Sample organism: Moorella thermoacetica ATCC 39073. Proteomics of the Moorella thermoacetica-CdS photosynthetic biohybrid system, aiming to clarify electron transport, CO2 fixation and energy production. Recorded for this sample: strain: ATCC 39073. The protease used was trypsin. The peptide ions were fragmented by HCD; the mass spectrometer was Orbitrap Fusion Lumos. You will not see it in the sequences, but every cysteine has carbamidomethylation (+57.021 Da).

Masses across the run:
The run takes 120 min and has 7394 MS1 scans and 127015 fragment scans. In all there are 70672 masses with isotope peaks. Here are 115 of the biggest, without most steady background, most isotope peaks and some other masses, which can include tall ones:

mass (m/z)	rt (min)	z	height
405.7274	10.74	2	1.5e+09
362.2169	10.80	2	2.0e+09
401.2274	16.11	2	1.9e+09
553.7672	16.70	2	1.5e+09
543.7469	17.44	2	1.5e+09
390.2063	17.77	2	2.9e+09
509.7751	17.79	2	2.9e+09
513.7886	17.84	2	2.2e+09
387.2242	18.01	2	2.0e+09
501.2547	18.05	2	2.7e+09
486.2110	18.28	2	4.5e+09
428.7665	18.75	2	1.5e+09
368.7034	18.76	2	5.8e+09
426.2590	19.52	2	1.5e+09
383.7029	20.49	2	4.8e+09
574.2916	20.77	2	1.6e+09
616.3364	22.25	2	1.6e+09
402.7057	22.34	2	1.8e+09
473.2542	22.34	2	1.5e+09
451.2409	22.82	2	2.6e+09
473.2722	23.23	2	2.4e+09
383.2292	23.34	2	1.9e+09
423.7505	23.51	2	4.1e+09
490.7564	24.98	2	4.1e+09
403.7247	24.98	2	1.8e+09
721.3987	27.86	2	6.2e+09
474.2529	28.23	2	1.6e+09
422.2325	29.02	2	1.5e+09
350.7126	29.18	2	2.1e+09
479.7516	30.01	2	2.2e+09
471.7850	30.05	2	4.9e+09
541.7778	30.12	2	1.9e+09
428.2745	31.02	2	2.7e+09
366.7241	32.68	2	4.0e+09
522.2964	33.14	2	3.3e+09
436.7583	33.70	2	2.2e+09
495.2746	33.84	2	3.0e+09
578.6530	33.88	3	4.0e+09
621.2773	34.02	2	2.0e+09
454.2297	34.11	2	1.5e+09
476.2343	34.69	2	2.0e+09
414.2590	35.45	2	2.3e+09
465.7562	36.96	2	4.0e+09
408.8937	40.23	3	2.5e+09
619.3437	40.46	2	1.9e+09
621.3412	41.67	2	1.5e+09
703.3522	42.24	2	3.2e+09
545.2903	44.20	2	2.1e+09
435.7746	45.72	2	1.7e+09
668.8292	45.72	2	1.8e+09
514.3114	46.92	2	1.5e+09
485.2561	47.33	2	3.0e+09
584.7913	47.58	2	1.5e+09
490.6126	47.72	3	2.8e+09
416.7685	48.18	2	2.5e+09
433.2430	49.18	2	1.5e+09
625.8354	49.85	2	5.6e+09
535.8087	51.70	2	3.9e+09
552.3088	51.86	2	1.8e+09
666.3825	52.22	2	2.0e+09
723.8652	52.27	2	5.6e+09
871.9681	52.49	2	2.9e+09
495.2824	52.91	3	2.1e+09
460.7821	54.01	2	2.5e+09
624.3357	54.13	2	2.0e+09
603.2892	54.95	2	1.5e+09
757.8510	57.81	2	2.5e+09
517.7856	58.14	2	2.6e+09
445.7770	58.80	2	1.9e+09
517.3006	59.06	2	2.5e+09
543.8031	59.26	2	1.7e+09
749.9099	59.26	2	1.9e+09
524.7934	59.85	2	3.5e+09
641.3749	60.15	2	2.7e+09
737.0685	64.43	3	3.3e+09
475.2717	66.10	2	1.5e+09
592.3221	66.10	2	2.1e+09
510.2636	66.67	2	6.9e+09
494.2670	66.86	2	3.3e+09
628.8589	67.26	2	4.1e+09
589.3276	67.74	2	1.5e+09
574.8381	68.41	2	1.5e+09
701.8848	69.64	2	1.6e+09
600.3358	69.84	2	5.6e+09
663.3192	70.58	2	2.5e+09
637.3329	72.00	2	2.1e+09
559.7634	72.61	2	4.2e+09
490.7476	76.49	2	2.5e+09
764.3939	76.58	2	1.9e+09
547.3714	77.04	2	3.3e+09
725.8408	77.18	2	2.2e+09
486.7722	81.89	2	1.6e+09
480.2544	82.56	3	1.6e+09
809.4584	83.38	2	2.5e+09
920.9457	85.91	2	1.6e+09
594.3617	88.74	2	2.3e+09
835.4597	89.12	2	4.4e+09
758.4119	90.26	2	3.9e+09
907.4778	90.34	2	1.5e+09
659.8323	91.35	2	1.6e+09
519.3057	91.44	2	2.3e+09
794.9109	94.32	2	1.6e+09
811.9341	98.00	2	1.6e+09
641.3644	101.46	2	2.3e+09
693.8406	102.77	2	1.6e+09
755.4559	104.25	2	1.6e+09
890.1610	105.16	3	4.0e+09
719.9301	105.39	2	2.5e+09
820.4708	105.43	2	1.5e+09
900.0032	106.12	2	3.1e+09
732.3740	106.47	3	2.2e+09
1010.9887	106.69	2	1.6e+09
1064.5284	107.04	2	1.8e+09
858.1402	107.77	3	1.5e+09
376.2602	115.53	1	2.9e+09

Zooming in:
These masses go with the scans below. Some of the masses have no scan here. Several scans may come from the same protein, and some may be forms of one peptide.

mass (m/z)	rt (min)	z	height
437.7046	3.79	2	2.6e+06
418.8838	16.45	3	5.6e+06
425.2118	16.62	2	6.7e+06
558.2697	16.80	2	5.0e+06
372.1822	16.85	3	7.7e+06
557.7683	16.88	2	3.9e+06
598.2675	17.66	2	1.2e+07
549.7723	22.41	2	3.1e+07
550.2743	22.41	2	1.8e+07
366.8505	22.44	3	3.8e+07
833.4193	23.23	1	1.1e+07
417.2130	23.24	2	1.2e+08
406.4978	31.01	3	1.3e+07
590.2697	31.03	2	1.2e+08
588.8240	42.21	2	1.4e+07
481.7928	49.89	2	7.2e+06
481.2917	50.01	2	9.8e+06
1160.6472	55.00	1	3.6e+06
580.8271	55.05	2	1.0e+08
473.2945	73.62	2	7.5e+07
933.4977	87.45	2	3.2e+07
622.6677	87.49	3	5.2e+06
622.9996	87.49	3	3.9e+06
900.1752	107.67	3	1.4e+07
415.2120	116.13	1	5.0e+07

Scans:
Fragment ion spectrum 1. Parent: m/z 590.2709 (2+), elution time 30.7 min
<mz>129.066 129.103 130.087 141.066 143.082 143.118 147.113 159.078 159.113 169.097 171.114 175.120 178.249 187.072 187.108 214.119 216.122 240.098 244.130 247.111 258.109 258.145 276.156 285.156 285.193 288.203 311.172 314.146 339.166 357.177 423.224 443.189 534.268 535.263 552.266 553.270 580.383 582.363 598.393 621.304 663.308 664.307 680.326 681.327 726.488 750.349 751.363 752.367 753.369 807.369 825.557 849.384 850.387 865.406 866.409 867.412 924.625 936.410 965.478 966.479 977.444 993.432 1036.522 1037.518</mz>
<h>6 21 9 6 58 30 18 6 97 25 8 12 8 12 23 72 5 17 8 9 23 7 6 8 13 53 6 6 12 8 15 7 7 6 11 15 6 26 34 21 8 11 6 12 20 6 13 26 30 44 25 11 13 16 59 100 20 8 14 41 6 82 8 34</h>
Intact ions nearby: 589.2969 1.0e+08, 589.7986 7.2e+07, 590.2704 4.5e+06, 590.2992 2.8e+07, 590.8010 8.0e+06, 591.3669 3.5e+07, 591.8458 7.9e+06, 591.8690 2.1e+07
Candidate peptides: {"SVGEGESMDIR": 0.99}
Assignments:
a2	159.113
b2-H2O	169.097
y1	175.120
b2	187.108
b3	244.130
y2	288.203
y4	534.268
y5	621.304
y6	750.349
y7	807.369
y8	936.410
y9	993.432
Probable co-eluting peptide: AAAVNAQEFEK/2 at m/z 589.30, with b2 143.082, y1 147.113, b3 214.119, y2 276.156, y3 423.224, y4 552.266, y5 680.326, y6 751.363, y7 865.406

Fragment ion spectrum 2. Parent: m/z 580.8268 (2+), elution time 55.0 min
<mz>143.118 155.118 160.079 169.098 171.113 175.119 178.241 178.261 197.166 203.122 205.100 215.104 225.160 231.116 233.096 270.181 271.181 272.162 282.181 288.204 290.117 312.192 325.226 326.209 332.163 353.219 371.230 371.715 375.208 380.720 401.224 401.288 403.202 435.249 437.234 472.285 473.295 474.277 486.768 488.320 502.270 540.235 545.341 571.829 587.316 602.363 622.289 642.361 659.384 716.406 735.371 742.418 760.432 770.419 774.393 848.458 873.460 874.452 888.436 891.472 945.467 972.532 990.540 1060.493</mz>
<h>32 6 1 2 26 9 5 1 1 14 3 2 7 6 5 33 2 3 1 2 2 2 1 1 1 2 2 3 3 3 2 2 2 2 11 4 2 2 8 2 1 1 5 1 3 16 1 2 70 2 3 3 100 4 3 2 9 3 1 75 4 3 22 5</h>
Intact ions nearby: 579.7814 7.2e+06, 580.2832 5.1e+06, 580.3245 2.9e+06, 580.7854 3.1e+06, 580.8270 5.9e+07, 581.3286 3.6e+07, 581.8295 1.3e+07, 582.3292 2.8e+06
Candidate peptides: {"GIVMTGGGSLIR": 0.99}
Assignments:
a2	143.118
b2	171.113
y1	175.119
internal VM-CO	203.122
internal MT-CO	205.100
internal VM	231.116
internal MT	233.096
b3	270.181
y2	288.204
internal MTG	290.117
internal VMT	332.163
internal GSLI	371.230
y8-H2O²⁺	371.715
y8²⁺	380.720
b4	401.224
y3	401.288
y9-H2O²⁺	437.234
a5	474.277
y10-H2O²⁺	486.768
y4	488.320
b5	502.270
y5	545.341
y6	602.363
y7-NH3	642.361
y7	659.384
y8-H2O	742.418
y8	760.432
y9-NH3	874.452
y9	891.472
y10-H2O	972.532
y10	990.540

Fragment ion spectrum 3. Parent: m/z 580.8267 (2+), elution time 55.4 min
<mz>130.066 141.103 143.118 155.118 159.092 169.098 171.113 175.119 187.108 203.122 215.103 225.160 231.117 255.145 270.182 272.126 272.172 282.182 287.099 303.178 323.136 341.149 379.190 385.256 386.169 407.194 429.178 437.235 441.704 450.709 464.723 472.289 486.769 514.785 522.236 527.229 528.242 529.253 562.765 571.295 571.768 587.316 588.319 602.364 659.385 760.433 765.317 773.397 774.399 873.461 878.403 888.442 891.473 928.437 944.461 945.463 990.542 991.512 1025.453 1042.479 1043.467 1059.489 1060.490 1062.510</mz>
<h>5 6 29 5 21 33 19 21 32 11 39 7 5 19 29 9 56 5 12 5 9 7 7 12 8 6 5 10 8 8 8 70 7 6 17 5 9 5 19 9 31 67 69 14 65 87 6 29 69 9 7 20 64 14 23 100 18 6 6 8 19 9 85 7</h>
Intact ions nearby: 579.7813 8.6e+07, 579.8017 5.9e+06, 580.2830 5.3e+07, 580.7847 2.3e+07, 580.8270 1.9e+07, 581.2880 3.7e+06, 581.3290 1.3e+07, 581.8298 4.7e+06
Same precursor as scan 2 and at about the same time. The peaks in common include scan 2's b2, b3, y1, y6, y7, y8, y9 and y10.
Candidate peptides: {"GIVMTGGGSLIR": 0.99}
Assignments:
a2	143.118
b2	171.113
y1	175.119
b3	270.182
y9-H2O²⁺	437.235
y10-H2O²⁺	486.769
y6	602.364
y7	659.385
y8	760.433
y9	891.473
y10	990.542

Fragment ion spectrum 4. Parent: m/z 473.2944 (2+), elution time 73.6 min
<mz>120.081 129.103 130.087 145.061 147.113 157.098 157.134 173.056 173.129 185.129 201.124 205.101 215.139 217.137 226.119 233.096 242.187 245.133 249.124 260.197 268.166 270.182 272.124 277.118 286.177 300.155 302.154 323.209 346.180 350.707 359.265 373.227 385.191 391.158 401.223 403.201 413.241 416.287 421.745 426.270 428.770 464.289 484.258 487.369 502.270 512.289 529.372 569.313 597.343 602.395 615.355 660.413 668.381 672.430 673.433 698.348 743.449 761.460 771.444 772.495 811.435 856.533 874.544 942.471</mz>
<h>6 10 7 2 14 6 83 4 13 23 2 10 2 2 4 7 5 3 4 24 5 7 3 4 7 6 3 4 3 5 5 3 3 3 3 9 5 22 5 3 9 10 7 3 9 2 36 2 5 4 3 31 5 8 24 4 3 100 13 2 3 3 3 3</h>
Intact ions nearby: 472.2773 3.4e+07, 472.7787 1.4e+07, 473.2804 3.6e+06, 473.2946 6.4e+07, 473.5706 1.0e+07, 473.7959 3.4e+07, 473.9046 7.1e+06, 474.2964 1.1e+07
Candidate peptides: {"ALTMLGVLK": 0.99}
Assignments:
y1-H2O	129.103
y1-NH3	130.087
y1	147.113
internal GV	157.098
a2	157.134
b2	185.129
internal TM-CO	205.101
internal LT	215.139
internal ML-CO	217.137
internal TM	233.096
y2-H2O	242.187
internal ML	245.133
y2	260.197
b3-H2O	268.166
internal LGV	270.182
b3	286.177
internal MLG	302.154
internal LTM	346.180
y3	359.265
internal MLGV	401.223
internal TMLG	403.201
y4	416.287
y8-H2O²⁺	428.770
p-H2O²⁺	464.289
b5-H2O	512.289
y5	529.372
b6-H2O	569.313
y6	660.413
b7-H2O	668.381
y7-H2O	743.449
y7	761.460
y8-H2O	856.533
y8	874.544

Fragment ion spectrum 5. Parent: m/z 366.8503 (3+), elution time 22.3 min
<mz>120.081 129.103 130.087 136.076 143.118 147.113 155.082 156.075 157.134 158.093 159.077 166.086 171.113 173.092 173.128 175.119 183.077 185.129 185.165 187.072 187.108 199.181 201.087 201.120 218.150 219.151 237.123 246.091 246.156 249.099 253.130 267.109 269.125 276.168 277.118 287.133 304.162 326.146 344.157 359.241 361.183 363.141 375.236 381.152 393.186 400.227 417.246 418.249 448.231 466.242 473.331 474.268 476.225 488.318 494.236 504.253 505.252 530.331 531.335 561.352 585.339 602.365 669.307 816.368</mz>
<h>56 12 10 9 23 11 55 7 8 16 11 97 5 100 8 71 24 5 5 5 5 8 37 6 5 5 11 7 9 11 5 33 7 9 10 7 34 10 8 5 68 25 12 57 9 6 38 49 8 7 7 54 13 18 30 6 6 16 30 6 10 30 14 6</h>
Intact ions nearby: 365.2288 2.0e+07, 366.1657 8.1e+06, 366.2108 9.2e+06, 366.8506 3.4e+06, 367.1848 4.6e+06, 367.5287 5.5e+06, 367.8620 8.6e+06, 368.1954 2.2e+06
Candidate peptides: {"EHNLMIGER": 0.99}
Assignments:
y1-NH3	158.093
y1	175.119
b2-H2O	249.099
b2	267.109
y2-NH3	287.133
y2	304.162
y3-NH3	344.157
y3	361.183
b3-H2O	363.141
b3	381.152
a4	466.242
y4	474.268
b4-H2O	476.225
b4	494.236

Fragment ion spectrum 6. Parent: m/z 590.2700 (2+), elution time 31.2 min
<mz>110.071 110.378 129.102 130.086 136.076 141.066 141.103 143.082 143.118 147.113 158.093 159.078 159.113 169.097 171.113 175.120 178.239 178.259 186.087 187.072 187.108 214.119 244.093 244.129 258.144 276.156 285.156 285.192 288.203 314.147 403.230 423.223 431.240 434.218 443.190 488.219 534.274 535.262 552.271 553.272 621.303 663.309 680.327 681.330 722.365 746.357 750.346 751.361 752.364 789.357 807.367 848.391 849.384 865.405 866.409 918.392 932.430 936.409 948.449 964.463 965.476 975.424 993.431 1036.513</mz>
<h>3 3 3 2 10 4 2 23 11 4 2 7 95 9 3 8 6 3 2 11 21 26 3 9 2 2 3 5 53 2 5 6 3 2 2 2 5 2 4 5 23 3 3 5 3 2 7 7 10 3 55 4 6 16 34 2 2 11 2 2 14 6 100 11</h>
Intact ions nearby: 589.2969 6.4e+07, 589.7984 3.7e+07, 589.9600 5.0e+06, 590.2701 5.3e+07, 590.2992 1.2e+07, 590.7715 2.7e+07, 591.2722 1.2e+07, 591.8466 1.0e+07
Same precursor as scan 1 and at about the same time. The peaks in common include scan 1's y1, y2, y4, y5, y6, y7, y8 and y9.
Candidate peptides: {"SVGEGESMDIR": 0.99}
Assignments:
y1-NH3	158.093
internal GE-CO	159.078
a2	159.113
b2-H2O	169.097
y1	175.120
internal GE	187.072
b2	187.108
internal GEG	244.093
b3	244.129
y2	288.203
y3	403.230
y9-H2O²⁺	488.219
y4	534.274
y5	621.303
y6	750.346
y7-H2O	789.357
y7	807.367
y8-H2O	918.392
y8	936.409
y9-H2O	975.424
y9	993.431
Probable co-eluting peptide: AAAVNAQEFEK/2 at m/z 589.30, with b2 143.082, y1 147.113, b3 214.119, y2 276.156, y3 423.223, y4 552.271, y5 680.327, y6 751.361, y7 865.405

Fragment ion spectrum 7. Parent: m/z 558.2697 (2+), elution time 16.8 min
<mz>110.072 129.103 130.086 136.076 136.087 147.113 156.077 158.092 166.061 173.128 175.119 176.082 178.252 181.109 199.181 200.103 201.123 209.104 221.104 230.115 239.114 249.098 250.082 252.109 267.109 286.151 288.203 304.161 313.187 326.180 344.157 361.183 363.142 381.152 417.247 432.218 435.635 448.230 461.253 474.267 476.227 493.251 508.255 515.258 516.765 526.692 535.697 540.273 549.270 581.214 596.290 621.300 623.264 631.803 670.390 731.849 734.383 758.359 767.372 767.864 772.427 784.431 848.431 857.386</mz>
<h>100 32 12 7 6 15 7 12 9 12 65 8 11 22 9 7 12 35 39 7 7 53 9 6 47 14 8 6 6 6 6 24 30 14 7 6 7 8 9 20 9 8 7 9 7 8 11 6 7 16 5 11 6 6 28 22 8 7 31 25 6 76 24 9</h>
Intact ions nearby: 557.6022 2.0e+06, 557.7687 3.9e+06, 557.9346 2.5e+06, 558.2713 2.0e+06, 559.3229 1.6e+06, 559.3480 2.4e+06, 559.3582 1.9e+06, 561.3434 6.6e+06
Candidate peptides: {"EHNLM(+15.99)IGER as its M+1 isotope": 0.99}
Assignments:
imm. H	110.072
y1-NH3	158.092
y1	175.119
a2	239.114
b2-H2O	249.098
internal HN	252.109
b2	267.109
y2-H2O	286.151
y2	304.161
y3-NH3	344.157
y3	361.183
b3-H2O	363.142
b3	381.152
y4	474.267
b4-H2O	476.227
y8²⁺	493.251
y5	621.300
b5-H2O	623.264
y6-CH4SO	670.390
y6	734.383
y7-CH4SO	784.431
y7	848.431

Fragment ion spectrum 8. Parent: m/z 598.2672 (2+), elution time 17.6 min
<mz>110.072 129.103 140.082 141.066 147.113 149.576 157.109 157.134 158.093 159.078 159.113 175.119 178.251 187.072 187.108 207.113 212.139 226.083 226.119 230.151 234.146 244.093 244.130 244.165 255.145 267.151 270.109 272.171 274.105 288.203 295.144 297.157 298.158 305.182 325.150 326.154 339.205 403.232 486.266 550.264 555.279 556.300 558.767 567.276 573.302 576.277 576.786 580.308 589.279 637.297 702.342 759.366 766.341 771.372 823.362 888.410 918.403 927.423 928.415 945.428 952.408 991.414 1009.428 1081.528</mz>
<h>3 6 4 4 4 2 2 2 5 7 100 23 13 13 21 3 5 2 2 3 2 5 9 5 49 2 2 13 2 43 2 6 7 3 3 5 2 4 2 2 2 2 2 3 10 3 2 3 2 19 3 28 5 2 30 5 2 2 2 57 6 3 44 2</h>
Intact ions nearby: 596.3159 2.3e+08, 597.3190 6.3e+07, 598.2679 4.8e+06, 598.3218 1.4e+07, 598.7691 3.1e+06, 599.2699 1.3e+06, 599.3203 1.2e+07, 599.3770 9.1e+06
Against scan 1, this peptide measures about 15.99 Da heavier. The peaks in common include scan 1's b2, b3, y1 and y2. Shifted by that mass: scan 1's y4 to 550.264, y5 to 637.297, y6 to 766.341, y7 to 823.362, y8 to 952.408.
Candidate peptides: {"SVGEGESM(+15.99)DIR": 0.99}
Assignments:
y1-H2O	157.109
y1-NH3	158.093
internal GE-CO	159.078
a2	159.113
y1	175.119
internal GE	187.072
b2	187.108
internal GEG-H2O	226.083
b3-H2O	226.119
internal GEG	244.093
b3	244.130
internal GES	274.105
y2	288.203
y3	403.232
y4-CH4SO	486.266
y4	550.264
y5-CH4SO	573.302
y5	637.297
y6-CH4SO	702.342
y7-CH4SO	759.366
y6	766.341
y7	823.362
y8-CH4SO	888.410
y9-CH4SO	945.428
y8	952.408
y9-H2O	991.414
y9	1009.428

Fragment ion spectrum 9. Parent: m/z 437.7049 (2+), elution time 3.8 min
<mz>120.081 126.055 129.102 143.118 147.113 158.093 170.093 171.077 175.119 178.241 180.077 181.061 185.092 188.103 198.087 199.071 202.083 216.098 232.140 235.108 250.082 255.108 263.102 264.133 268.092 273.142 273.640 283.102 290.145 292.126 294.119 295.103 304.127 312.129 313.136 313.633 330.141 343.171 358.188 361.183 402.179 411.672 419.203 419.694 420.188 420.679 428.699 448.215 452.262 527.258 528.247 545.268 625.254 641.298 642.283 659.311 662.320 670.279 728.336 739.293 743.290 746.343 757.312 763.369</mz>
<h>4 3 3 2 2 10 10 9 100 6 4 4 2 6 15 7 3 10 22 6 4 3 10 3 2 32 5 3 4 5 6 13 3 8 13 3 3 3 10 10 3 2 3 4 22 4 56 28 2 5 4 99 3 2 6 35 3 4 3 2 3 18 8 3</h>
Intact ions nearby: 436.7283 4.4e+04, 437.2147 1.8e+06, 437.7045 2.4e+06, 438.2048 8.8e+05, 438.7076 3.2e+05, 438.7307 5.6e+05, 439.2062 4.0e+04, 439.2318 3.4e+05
Candidate peptides: {"QSNPSEGR": 0.99}
Assignments:
y1-NH3	158.093
y1	175.119
internal PS	185.092
a2	188.103
b2-H2O	198.087
b2-NH3	199.071
internal SN	202.083
b2	216.098
y2	232.140
y5-H2O²⁺	264.133
b3-H2O	312.129
b3	330.141
y3-H2O	343.171
y3	361.183
p-H2O²⁺	428.699
y4	448.215
y5-H2O	527.258
y5-NH3	528.247
y5	545.268
b6-H2O	625.254
y6-H2O	641.298
y6-NH3	642.283
y6	659.311
y7-H2O	728.336
y7	746.343

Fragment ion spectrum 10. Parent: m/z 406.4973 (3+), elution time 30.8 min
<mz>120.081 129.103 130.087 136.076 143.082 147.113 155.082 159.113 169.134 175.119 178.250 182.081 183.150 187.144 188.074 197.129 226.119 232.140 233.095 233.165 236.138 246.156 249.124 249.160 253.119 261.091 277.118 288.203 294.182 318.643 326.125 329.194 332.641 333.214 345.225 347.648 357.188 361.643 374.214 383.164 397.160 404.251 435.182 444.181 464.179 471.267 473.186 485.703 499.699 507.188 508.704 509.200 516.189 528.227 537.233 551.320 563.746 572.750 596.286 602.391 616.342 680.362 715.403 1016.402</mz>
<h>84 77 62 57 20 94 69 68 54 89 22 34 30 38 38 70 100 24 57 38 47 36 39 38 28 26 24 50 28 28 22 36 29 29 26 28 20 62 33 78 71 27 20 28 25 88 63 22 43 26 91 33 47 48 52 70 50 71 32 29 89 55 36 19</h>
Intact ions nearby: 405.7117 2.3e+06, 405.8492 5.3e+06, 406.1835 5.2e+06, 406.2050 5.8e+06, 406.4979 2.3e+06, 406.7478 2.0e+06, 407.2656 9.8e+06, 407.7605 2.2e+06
Candidate peptides: {"SVGEGESMDIR and a calcium ion in place of two protons (+37.947 Da), position not fixed by the fragments": 0.35}
Assignments:
a2	159.113
y1	175.119
b3-H2O	226.119
y2	288.203
y9-H2O²⁺	507.188
y9²⁺	516.189

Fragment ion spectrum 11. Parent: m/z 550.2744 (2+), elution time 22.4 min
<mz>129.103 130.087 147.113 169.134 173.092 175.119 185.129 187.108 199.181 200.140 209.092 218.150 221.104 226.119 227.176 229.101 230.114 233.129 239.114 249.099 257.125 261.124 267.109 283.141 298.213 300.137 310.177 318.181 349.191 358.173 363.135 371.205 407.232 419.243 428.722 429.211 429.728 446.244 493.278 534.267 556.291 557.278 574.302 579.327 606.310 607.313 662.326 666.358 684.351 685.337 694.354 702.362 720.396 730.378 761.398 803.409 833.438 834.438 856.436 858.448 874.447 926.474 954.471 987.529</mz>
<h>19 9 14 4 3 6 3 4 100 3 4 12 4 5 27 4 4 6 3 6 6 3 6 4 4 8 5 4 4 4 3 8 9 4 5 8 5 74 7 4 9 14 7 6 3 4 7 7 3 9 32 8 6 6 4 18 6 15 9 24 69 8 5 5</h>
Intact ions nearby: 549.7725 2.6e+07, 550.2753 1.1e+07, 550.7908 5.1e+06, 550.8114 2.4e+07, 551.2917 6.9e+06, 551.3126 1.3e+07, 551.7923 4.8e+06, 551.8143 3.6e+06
Candidate peptides: not identified

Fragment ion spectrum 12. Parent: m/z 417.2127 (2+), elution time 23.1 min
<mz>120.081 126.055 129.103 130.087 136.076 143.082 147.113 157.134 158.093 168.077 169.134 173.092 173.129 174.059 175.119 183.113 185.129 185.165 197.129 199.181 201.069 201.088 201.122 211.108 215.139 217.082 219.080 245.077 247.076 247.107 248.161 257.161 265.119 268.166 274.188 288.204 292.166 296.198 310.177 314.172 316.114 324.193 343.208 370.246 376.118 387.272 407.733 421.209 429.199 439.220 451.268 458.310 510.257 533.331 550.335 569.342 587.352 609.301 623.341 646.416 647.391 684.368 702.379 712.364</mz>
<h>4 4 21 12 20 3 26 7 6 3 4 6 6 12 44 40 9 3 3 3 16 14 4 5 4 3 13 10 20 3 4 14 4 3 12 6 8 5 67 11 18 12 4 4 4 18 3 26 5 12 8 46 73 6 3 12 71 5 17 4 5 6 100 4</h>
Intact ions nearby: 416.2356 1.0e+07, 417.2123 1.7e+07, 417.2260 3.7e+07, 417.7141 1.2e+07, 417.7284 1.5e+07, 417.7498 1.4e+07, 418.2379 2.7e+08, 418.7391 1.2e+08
Candidate peptides: {"MDEAIVR": 0.99}
Assignments:
y1-NH3	158.093
y1	175.119
a2	219.080
b2	247.076
y2-NH3	257.161
y2	274.188
internal EAI	314.172
internal DEA	316.114
y3-NH3	370.246
b3	376.118
y3	387.272
internal DEAI	429.199
y4	458.310
y5-H2O	569.342
y5	587.352
y6-H2O	684.368
y6	702.379

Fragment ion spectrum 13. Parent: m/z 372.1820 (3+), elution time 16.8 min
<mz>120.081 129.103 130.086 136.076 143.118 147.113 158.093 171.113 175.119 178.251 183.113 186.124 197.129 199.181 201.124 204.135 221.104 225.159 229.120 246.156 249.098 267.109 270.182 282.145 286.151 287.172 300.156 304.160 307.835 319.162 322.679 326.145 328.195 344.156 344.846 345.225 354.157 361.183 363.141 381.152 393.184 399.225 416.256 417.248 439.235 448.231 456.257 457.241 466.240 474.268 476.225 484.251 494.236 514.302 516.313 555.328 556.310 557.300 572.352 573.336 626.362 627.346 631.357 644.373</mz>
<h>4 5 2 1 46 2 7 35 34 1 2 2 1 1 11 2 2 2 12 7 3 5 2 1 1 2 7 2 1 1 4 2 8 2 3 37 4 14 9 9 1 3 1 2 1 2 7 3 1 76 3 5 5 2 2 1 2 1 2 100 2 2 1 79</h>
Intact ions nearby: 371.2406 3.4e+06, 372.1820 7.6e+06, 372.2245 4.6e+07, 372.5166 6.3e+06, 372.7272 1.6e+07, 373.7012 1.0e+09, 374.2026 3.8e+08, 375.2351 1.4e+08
Compared with scan 5, this peptide measures about 16.00 Da heavier. Recurring here: scan 5's b2, b3, b4, y1, y2, y3 and y4.
Candidate peptides: {"EHNLM(+15.99)IGER": 0.99}
Assignments:
y1-NH3	158.093
y1	175.119
b2-H2O	249.098
b2	267.109
internal IGE-H2O	282.145
y2-H2O	286.151
internal IGE	300.156
y2	304.160
y3-NH3	344.156
y3	361.183
b3-H2O	363.141
b3	381.152
y4-H2O	456.257
y4-NH3	457.241
a4	466.240
y4	474.268
b4-H2O	476.225
b4	494.236
Probable co-eluting peptide: VAVEVAR/2 at m/z 372.22, with b2 171.113, y2 246.156, b3 270.182, y3 345.225, b4 399.225, y5 573.336, y6 644.373

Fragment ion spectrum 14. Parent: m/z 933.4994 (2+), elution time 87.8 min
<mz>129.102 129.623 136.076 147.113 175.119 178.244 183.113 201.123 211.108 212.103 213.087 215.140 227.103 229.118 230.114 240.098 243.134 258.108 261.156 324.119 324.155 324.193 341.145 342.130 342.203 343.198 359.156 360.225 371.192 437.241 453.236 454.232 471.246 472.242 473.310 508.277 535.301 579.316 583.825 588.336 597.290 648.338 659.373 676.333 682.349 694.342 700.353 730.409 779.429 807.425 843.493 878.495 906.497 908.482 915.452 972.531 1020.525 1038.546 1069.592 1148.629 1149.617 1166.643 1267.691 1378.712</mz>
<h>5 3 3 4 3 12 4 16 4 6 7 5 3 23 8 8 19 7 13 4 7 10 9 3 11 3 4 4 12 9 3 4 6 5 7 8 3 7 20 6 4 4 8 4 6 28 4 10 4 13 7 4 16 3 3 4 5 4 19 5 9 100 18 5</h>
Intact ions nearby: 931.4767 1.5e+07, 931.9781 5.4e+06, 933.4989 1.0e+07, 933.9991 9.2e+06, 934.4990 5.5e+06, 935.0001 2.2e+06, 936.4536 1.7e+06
Candidate peptides: {"EVLEQTPPELAADLVNK": 0.99}
Assignments:
y1-H2O	129.102
y1	147.113
a2	201.123
b2-H2O	211.108
internal QT-H2O	212.103
internal LE-CO	215.140
internal PE	227.103
b2	229.118
internal QT	230.114
internal EQ-H2O	240.098
internal LE	243.134
internal EQ	258.108
y2	261.156
internal PPE	324.155
b3-H2O	324.193
internal EQT-H2O	341.145
b3	342.203
y3-NH3	343.198
internal EQT	359.156
y3	360.225
internal LEQ	371.192
internal PPEL	437.241
b4-H2O	453.236
b4	471.246
internal LEQT	472.242
y4	473.310
internal PPELA	508.277
y10²⁺	535.301
internal PPELAA	579.316
y11²⁺	583.825
y5	588.336
internal PELAAD	597.290
y6	659.373
b6-H2O	682.349
b6	700.353
y7	730.409
y8	843.493
y9	972.531
y10	1069.592
y11-H2O	1148.629
y11-NH3	1149.617
y11	1166.643
y12	1267.691
y13-NH3	1378.712

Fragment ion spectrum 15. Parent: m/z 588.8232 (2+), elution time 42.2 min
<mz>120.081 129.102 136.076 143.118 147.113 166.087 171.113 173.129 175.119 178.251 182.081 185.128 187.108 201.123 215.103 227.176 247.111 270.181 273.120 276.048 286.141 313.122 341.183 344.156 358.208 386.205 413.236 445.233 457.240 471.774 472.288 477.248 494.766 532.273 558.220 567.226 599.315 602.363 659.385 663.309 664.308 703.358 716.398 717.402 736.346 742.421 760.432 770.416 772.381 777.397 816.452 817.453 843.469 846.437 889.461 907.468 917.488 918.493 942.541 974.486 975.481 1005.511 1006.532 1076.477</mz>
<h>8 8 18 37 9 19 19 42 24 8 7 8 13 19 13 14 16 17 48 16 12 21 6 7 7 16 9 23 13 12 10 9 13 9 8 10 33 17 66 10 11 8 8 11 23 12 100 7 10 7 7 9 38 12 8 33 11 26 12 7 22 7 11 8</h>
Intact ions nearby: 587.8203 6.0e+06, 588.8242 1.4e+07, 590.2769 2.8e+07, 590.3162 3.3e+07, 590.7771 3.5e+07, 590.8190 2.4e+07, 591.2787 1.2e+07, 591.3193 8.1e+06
Against scan 2, this peptide measures about 15.99 Da heavier. Shared peaks include that scan's b2, b3, y1, y6, y7 and y8. Moved by the same mass: scan 2's y9 to 907.468, y10 to 1006.532.
Candidate peptides: {"GIVM(+15.99)TGGGSLIR": 0.99}
Assignments:
a2	143.118
b2	171.113
y1	175.119
b3	270.181
internal TGGG	273.120
y9-H2O²⁺	445.233
y10-H2O²⁺	494.766
y6	602.363
y7	659.385
y8-H2O	742.421
y8	760.432
y9-CH4SO	843.469
y9	907.468
y10-CH4SO	942.541
y10	1006.532

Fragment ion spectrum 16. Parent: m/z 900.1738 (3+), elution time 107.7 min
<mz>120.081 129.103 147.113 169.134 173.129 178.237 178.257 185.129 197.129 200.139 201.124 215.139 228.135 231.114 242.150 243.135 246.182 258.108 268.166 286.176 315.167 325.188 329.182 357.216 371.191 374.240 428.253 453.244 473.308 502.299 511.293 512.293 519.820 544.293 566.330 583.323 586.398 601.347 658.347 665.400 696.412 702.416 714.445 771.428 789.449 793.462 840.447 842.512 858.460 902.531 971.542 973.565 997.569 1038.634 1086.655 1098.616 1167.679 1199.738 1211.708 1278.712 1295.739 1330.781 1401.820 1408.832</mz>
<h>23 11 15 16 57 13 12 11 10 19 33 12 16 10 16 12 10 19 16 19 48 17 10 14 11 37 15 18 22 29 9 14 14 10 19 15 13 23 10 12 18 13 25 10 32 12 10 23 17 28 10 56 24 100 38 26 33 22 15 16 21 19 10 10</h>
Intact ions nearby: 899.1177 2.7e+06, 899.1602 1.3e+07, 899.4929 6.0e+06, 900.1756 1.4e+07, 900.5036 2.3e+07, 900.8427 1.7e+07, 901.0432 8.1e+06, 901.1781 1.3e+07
Candidate peptides: {"TVNITSLEIFTALQEPVQQIVGAVK": 0.99}
Assignments:
imm. F	120.081
y1-H2O	129.103
y1	147.113
internal PV-CO	169.134
a2	173.129
internal AL	185.129
internal PV	197.129
internal NI-CO	200.139
b2	201.124
internal IT	215.139
internal NI	228.135
internal LQ	242.150
internal LE	243.135
y2	246.182
internal QE	258.108
internal TAL-H2O	268.166
internal TAL	286.176
b3	315.167
internal PVQ	325.188
internal NIT	329.182
y4-NH3	357.216
internal LQE	371.191
y4	374.240
b4	428.253
internal PVQQ	453.244
y5	473.308
b5-H2O	511.293
y10²⁺	519.820
internal PVQQI	566.330
y6	586.398
internal PVQQIV	665.400
y7	714.445
b8-H2O	840.447
y8	842.512
b8	858.460
b9	971.542
y10	1038.634
y11	1167.679
y12-NH3	1278.712
y12	1295.739
y13	1408.832

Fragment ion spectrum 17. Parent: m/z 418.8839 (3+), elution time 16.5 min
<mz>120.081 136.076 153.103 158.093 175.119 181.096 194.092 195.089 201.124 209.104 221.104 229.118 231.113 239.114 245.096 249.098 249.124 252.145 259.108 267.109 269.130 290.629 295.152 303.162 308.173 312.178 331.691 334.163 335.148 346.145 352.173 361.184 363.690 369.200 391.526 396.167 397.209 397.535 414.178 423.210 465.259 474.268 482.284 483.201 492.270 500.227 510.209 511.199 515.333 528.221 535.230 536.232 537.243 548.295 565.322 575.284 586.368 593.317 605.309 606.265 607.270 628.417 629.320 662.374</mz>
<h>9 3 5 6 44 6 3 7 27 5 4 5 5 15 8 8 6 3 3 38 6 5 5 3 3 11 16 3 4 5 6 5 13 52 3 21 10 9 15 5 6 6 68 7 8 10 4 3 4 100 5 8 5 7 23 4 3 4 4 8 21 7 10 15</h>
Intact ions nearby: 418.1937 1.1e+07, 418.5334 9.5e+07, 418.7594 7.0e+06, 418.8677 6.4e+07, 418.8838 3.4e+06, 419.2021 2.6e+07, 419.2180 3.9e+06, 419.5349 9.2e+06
Against scan 5, this peptide measures about 156.10 Da heavier. The peaks in common include scan 5's y1, y3 and y4. Moved by the same mass: scan 5's b2 to 423.210 (b3 here).
Candidate peptides: {"REHNLMIGER": 0.90}
Assignments:
y1-NH3	158.093
y1	175.119
y3²⁺	181.096
b4²⁺	269.130
y5²⁺	303.162
y3	361.184
b3	423.210
y4	474.268
y5	605.309
Probable co-eluting peptide: HEFNPM(+15.99)LGHR/3 at m/z 418.53, with b2 267.109, y2 312.178, y3 369.200, b3 414.178, y4 482.284, b4 528.221, y5 629.320

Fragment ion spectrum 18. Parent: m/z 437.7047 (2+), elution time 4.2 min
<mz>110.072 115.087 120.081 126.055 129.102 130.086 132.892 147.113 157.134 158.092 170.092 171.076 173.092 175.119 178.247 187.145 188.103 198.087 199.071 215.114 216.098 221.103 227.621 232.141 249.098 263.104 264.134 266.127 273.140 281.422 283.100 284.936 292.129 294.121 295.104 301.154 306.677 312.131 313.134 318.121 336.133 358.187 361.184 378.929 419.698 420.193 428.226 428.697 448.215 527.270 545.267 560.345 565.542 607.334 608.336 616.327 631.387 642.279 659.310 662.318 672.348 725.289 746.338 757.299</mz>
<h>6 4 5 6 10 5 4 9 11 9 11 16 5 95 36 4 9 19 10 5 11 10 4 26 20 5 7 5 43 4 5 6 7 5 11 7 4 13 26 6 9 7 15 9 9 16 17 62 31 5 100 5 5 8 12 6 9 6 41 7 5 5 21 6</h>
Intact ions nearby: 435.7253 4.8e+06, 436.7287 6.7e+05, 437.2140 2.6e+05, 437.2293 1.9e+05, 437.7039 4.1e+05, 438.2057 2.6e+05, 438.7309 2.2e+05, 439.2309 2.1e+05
The same precursor as scan 9 and at about the same time. The peaks in common include that scan's b2, y1, y2, y3, y4, y5, y6 and y7.
Candidate peptides: {"QSNPSEGR": 0.99}
Assignments:
y1-NH3	158.092
y1	175.119
a2	188.103
b2-H2O	198.087
b2-NH3	199.071
y2-NH3	215.114
b2	216.098
y2	232.141
y5-H2O²⁺	264.134
y5²⁺	273.140
b3-H2O	312.131
y3	361.184
p-H2O²⁺	428.697
y4	448.215
y5	545.267
y6-NH3	642.279
y6	659.310
y7	746.338

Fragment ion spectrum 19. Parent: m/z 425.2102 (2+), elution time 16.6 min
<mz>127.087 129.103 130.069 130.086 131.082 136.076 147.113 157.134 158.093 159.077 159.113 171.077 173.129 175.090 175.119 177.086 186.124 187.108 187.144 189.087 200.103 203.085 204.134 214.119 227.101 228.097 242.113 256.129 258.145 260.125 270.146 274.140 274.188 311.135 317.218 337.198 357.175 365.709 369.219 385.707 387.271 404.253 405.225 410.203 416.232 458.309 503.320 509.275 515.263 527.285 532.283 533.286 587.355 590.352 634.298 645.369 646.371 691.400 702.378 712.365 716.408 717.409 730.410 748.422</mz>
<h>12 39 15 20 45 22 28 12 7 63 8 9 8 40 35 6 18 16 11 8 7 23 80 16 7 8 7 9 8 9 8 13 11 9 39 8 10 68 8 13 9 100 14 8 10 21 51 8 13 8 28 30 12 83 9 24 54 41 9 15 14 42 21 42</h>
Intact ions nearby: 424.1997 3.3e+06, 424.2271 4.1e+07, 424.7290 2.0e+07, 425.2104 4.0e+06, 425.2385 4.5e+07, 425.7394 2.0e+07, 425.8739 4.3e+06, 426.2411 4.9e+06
Compared with scan 12, the neutral mass is about 16.00 Da heavier. The peaks in common include scan 12's y1, y2, y3, y4, y5 and y6.
Candidate peptides: {"M(+15.99)DEAIVR": 0.90}
Assignments:
y1-NH3	158.093
y1	175.119
y2	274.188
y3	387.271
y4	458.309
y5	587.355
y6	702.378
Probable co-eluting peptide: TGTSVSLGK/2 at m/z 425.24, with y1 147.113, b2 159.077, y2 204.134, b3 260.125, y3 317.218, y4 404.253, y5 503.320, y6 590.352, y7 691.400, y8 748.422

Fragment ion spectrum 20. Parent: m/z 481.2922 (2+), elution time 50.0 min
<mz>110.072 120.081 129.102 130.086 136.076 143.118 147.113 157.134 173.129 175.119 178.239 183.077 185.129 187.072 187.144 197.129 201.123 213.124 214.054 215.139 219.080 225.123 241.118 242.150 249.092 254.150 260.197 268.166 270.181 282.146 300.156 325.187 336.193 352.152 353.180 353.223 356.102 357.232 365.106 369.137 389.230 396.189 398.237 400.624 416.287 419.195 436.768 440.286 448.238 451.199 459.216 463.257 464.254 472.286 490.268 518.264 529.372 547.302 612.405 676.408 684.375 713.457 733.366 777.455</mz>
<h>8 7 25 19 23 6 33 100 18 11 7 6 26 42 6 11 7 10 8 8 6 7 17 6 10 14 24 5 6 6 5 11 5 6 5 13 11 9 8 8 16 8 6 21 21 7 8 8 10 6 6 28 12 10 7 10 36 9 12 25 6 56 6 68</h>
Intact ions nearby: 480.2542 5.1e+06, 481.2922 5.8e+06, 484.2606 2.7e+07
Against scan 4, this peptide measures about 16.00 Da heavier. Recurring here: that scan's b2, y1, y2, y4 and y5. Moved by the same mass: scan 4's y6 to 676.408, y7 to 777.455.
Candidate peptides: {"ALTM(+15.99)LGVLK": 0.99}
Assignments:
y1-H2O	129.102
y1-NH3	130.086
y1	147.113
a2	157.134
b2	185.129
internal LT-CO	187.144
internal LT-H2O	197.129
internal LT	215.139
internal TM(+15.99)	249.092
y2	260.197
b3-H2O	268.166
internal LGV	270.181
y7-CH4SO²⁺	357.232
y7²⁺	389.230
y4	416.287
internal TM(+15.99)LG	419.195
y8-H2O²⁺	436.768
p-H2O²⁺	472.286
y5	529.372
y6-CH4SO	612.405
y6	676.408
b7-H2O	684.375
y7-CH4SO	713.457
y7	777.455

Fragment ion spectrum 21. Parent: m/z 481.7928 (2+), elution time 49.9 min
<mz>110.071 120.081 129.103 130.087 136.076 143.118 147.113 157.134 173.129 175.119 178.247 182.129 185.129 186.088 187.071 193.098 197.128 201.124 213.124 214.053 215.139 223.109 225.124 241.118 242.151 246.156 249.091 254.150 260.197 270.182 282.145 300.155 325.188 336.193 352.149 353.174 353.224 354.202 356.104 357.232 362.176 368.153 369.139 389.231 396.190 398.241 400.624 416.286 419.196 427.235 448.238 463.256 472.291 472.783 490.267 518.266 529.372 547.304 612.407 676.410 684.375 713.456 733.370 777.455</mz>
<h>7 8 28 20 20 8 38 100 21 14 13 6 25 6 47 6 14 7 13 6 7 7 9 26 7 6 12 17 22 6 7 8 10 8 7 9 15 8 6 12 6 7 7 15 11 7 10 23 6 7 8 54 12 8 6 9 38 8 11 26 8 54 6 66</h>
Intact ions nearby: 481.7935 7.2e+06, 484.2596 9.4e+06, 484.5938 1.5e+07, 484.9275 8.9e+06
Candidate peptides: {"ALTM(+15.99)LGVLK as its M+1 isotope": 0.99}
Assignments:
y1-H2O	129.103
y1-NH3	130.087
y1	147.113
a2	157.134
b2	185.129
y2	260.197
internal LGV	270.182
y7-CH4SO²⁺	357.232
internal LTM(+15.99)	362.176
y7²⁺	389.231
y4	416.286
internal TM(+15.99)LG	419.196
p-H2O²⁺	472.291
p-NH3²⁺	472.783
y5	529.372
y6-CH4SO	612.407
y6	676.410
b7-H2O	684.375
y7-CH4SO	713.456
y7	777.455

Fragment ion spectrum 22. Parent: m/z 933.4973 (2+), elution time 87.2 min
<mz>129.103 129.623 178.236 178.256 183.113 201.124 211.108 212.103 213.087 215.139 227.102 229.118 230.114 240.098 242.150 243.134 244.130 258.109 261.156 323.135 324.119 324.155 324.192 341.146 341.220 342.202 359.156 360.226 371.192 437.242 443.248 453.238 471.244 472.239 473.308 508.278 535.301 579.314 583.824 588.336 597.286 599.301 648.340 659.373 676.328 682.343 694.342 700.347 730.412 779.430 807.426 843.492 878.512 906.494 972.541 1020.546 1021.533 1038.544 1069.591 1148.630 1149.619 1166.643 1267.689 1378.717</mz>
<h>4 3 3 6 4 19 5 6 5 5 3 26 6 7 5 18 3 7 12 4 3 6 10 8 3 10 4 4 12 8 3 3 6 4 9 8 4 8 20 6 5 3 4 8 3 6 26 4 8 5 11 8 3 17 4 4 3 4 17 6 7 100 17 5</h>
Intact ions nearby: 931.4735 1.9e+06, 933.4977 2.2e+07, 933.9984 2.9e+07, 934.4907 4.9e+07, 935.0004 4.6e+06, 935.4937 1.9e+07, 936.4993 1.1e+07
The same precursor as scan 14. The peaks in common include that scan's y7, y8, y9, y10, y10²⁺, y11, y11²⁺ and y12.
Candidate peptides: {"EVLEQTPPELAADLVNK": 0.99}
Assignments:
y1-H2O	129.103
a2	201.124
b2-H2O	211.108
internal QT-H2O	212.103
internal LE-CO	215.139
internal PE	227.102
b2	229.118
internal QT	230.114
internal EQ-H2O	240.098
internal LE	243.134
y2-NH3	244.130
internal EQ	258.109
y2	261.156
internal PPE	324.155
b3-H2O	324.192
internal EQT-H2O	341.146
b3	342.202
internal EQT	359.156
y3	360.226
internal LEQ	371.192
internal PPEL	437.242
a4	443.248
b4-H2O	453.238
b4	471.244
internal LEQT	472.239
y4	473.308
internal PPELA	508.278
y10²⁺	535.301
internal PPELAA	579.314
y11²⁺	583.824
y5	588.336
internal PELAAD	597.286
b5	599.301
y6	659.373
b6-H2O	682.343
b6	700.347
y7	730.412
y8	843.492
y9	972.541
y10	1069.591
y11-H2O	1148.630
y11-NH3	1149.619
y11	1166.643
y12	1267.689
y13-NH3	1378.717

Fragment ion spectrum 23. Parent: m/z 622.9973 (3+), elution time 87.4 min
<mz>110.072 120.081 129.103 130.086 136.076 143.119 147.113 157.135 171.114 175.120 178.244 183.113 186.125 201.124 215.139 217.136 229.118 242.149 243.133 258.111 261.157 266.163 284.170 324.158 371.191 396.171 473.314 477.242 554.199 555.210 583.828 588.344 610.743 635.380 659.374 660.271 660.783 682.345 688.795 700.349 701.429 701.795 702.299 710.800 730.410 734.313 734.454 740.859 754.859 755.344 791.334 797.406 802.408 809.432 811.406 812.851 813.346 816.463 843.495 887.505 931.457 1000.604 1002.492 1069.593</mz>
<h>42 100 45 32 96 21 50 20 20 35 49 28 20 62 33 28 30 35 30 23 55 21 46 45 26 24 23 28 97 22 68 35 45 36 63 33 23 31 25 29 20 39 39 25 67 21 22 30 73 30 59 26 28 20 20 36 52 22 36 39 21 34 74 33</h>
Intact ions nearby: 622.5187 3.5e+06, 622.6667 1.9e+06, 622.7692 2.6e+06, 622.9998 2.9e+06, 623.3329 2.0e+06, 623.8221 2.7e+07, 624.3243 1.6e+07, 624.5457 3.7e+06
Candidate peptides: {"EVLEQTPPELAADLVNK as its M+1 isotope": 0.90}
Assignments:
y1-H2O	129.103
y1-NH3	130.086
y1	147.113
a2	201.124
b2	229.118
internal AAD	258.111
y2	261.157
internal PPE	324.158
internal LEQ	371.191
y4	473.314
y11²⁺	583.828
y6	659.374
b6-H2O	682.345
b6	700.349
y7	730.410
b7	797.406
y8	843.495
y10	1069.593

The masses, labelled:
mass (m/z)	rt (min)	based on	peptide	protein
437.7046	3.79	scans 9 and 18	QSNPSEGR	mreB
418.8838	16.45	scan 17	REHNLMIGER	mreB
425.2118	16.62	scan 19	M(+15.99)DEAIVR	mreB
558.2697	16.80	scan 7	EHNLM(+15.99)IGER as its M+1 isotope	mreB
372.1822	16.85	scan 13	EHNLM(+15.99)IGER	mreB
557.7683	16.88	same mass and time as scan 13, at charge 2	EHNLM(+15.99)IGER	mreB
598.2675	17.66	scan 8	SVGEGESM(+15.99)DIR	mreB
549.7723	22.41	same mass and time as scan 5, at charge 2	EHNLMIGER	mreB
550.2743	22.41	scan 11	unknown	-
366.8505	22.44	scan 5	EHNLMIGER	mreB
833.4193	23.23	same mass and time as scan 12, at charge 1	MDEAIVR	mreB
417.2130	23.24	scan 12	MDEAIVR	mreB
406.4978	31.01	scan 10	SVGEGESMDIR, carrying a calcium ion in place of two protons (+37.947 Da) at an undetermined site (only a guess)	mreB, if the peptide is right
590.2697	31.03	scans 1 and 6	SVGEGESMDIR	mreB
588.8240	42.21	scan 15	GIVM(+15.99)TGGGSLIR	mreB
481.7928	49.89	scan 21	ALTM(+15.99)LGVLK as its M+1 isotope	mreB
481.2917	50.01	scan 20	ALTM(+15.99)LGVLK	mreB
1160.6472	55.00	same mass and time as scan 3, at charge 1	GIVMTGGGSLIR	mreB
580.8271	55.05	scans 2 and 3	GIVMTGGGSLIR	mreB
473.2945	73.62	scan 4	ALTMLGVLK	mreB
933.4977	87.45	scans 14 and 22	EVLEQTPPELAADLVNK	mreB
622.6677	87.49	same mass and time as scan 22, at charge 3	EVLEQTPPELAADLVNK	mreB
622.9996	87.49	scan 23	EVLEQTPPELAADLVNK as its M+1 isotope	mreB
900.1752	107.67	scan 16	TVNITSLEIFTALQEPVQQIVGAVK	mreB
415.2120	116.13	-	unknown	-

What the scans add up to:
- Scans 1, 2, 3, 4, 5, 6, 7, 8, 9, 12, 13, 14, 15, 16, 17, 18, 19, 20, 21, 22 and 23: 9 peptides of Cell shape-determining protein MreB (mreB, Q2RFY6). These scans cover residues 184-190, 194-203, 218-228, 239-292 and 323-339 of its 345 residues. Scan 10 may belong here too.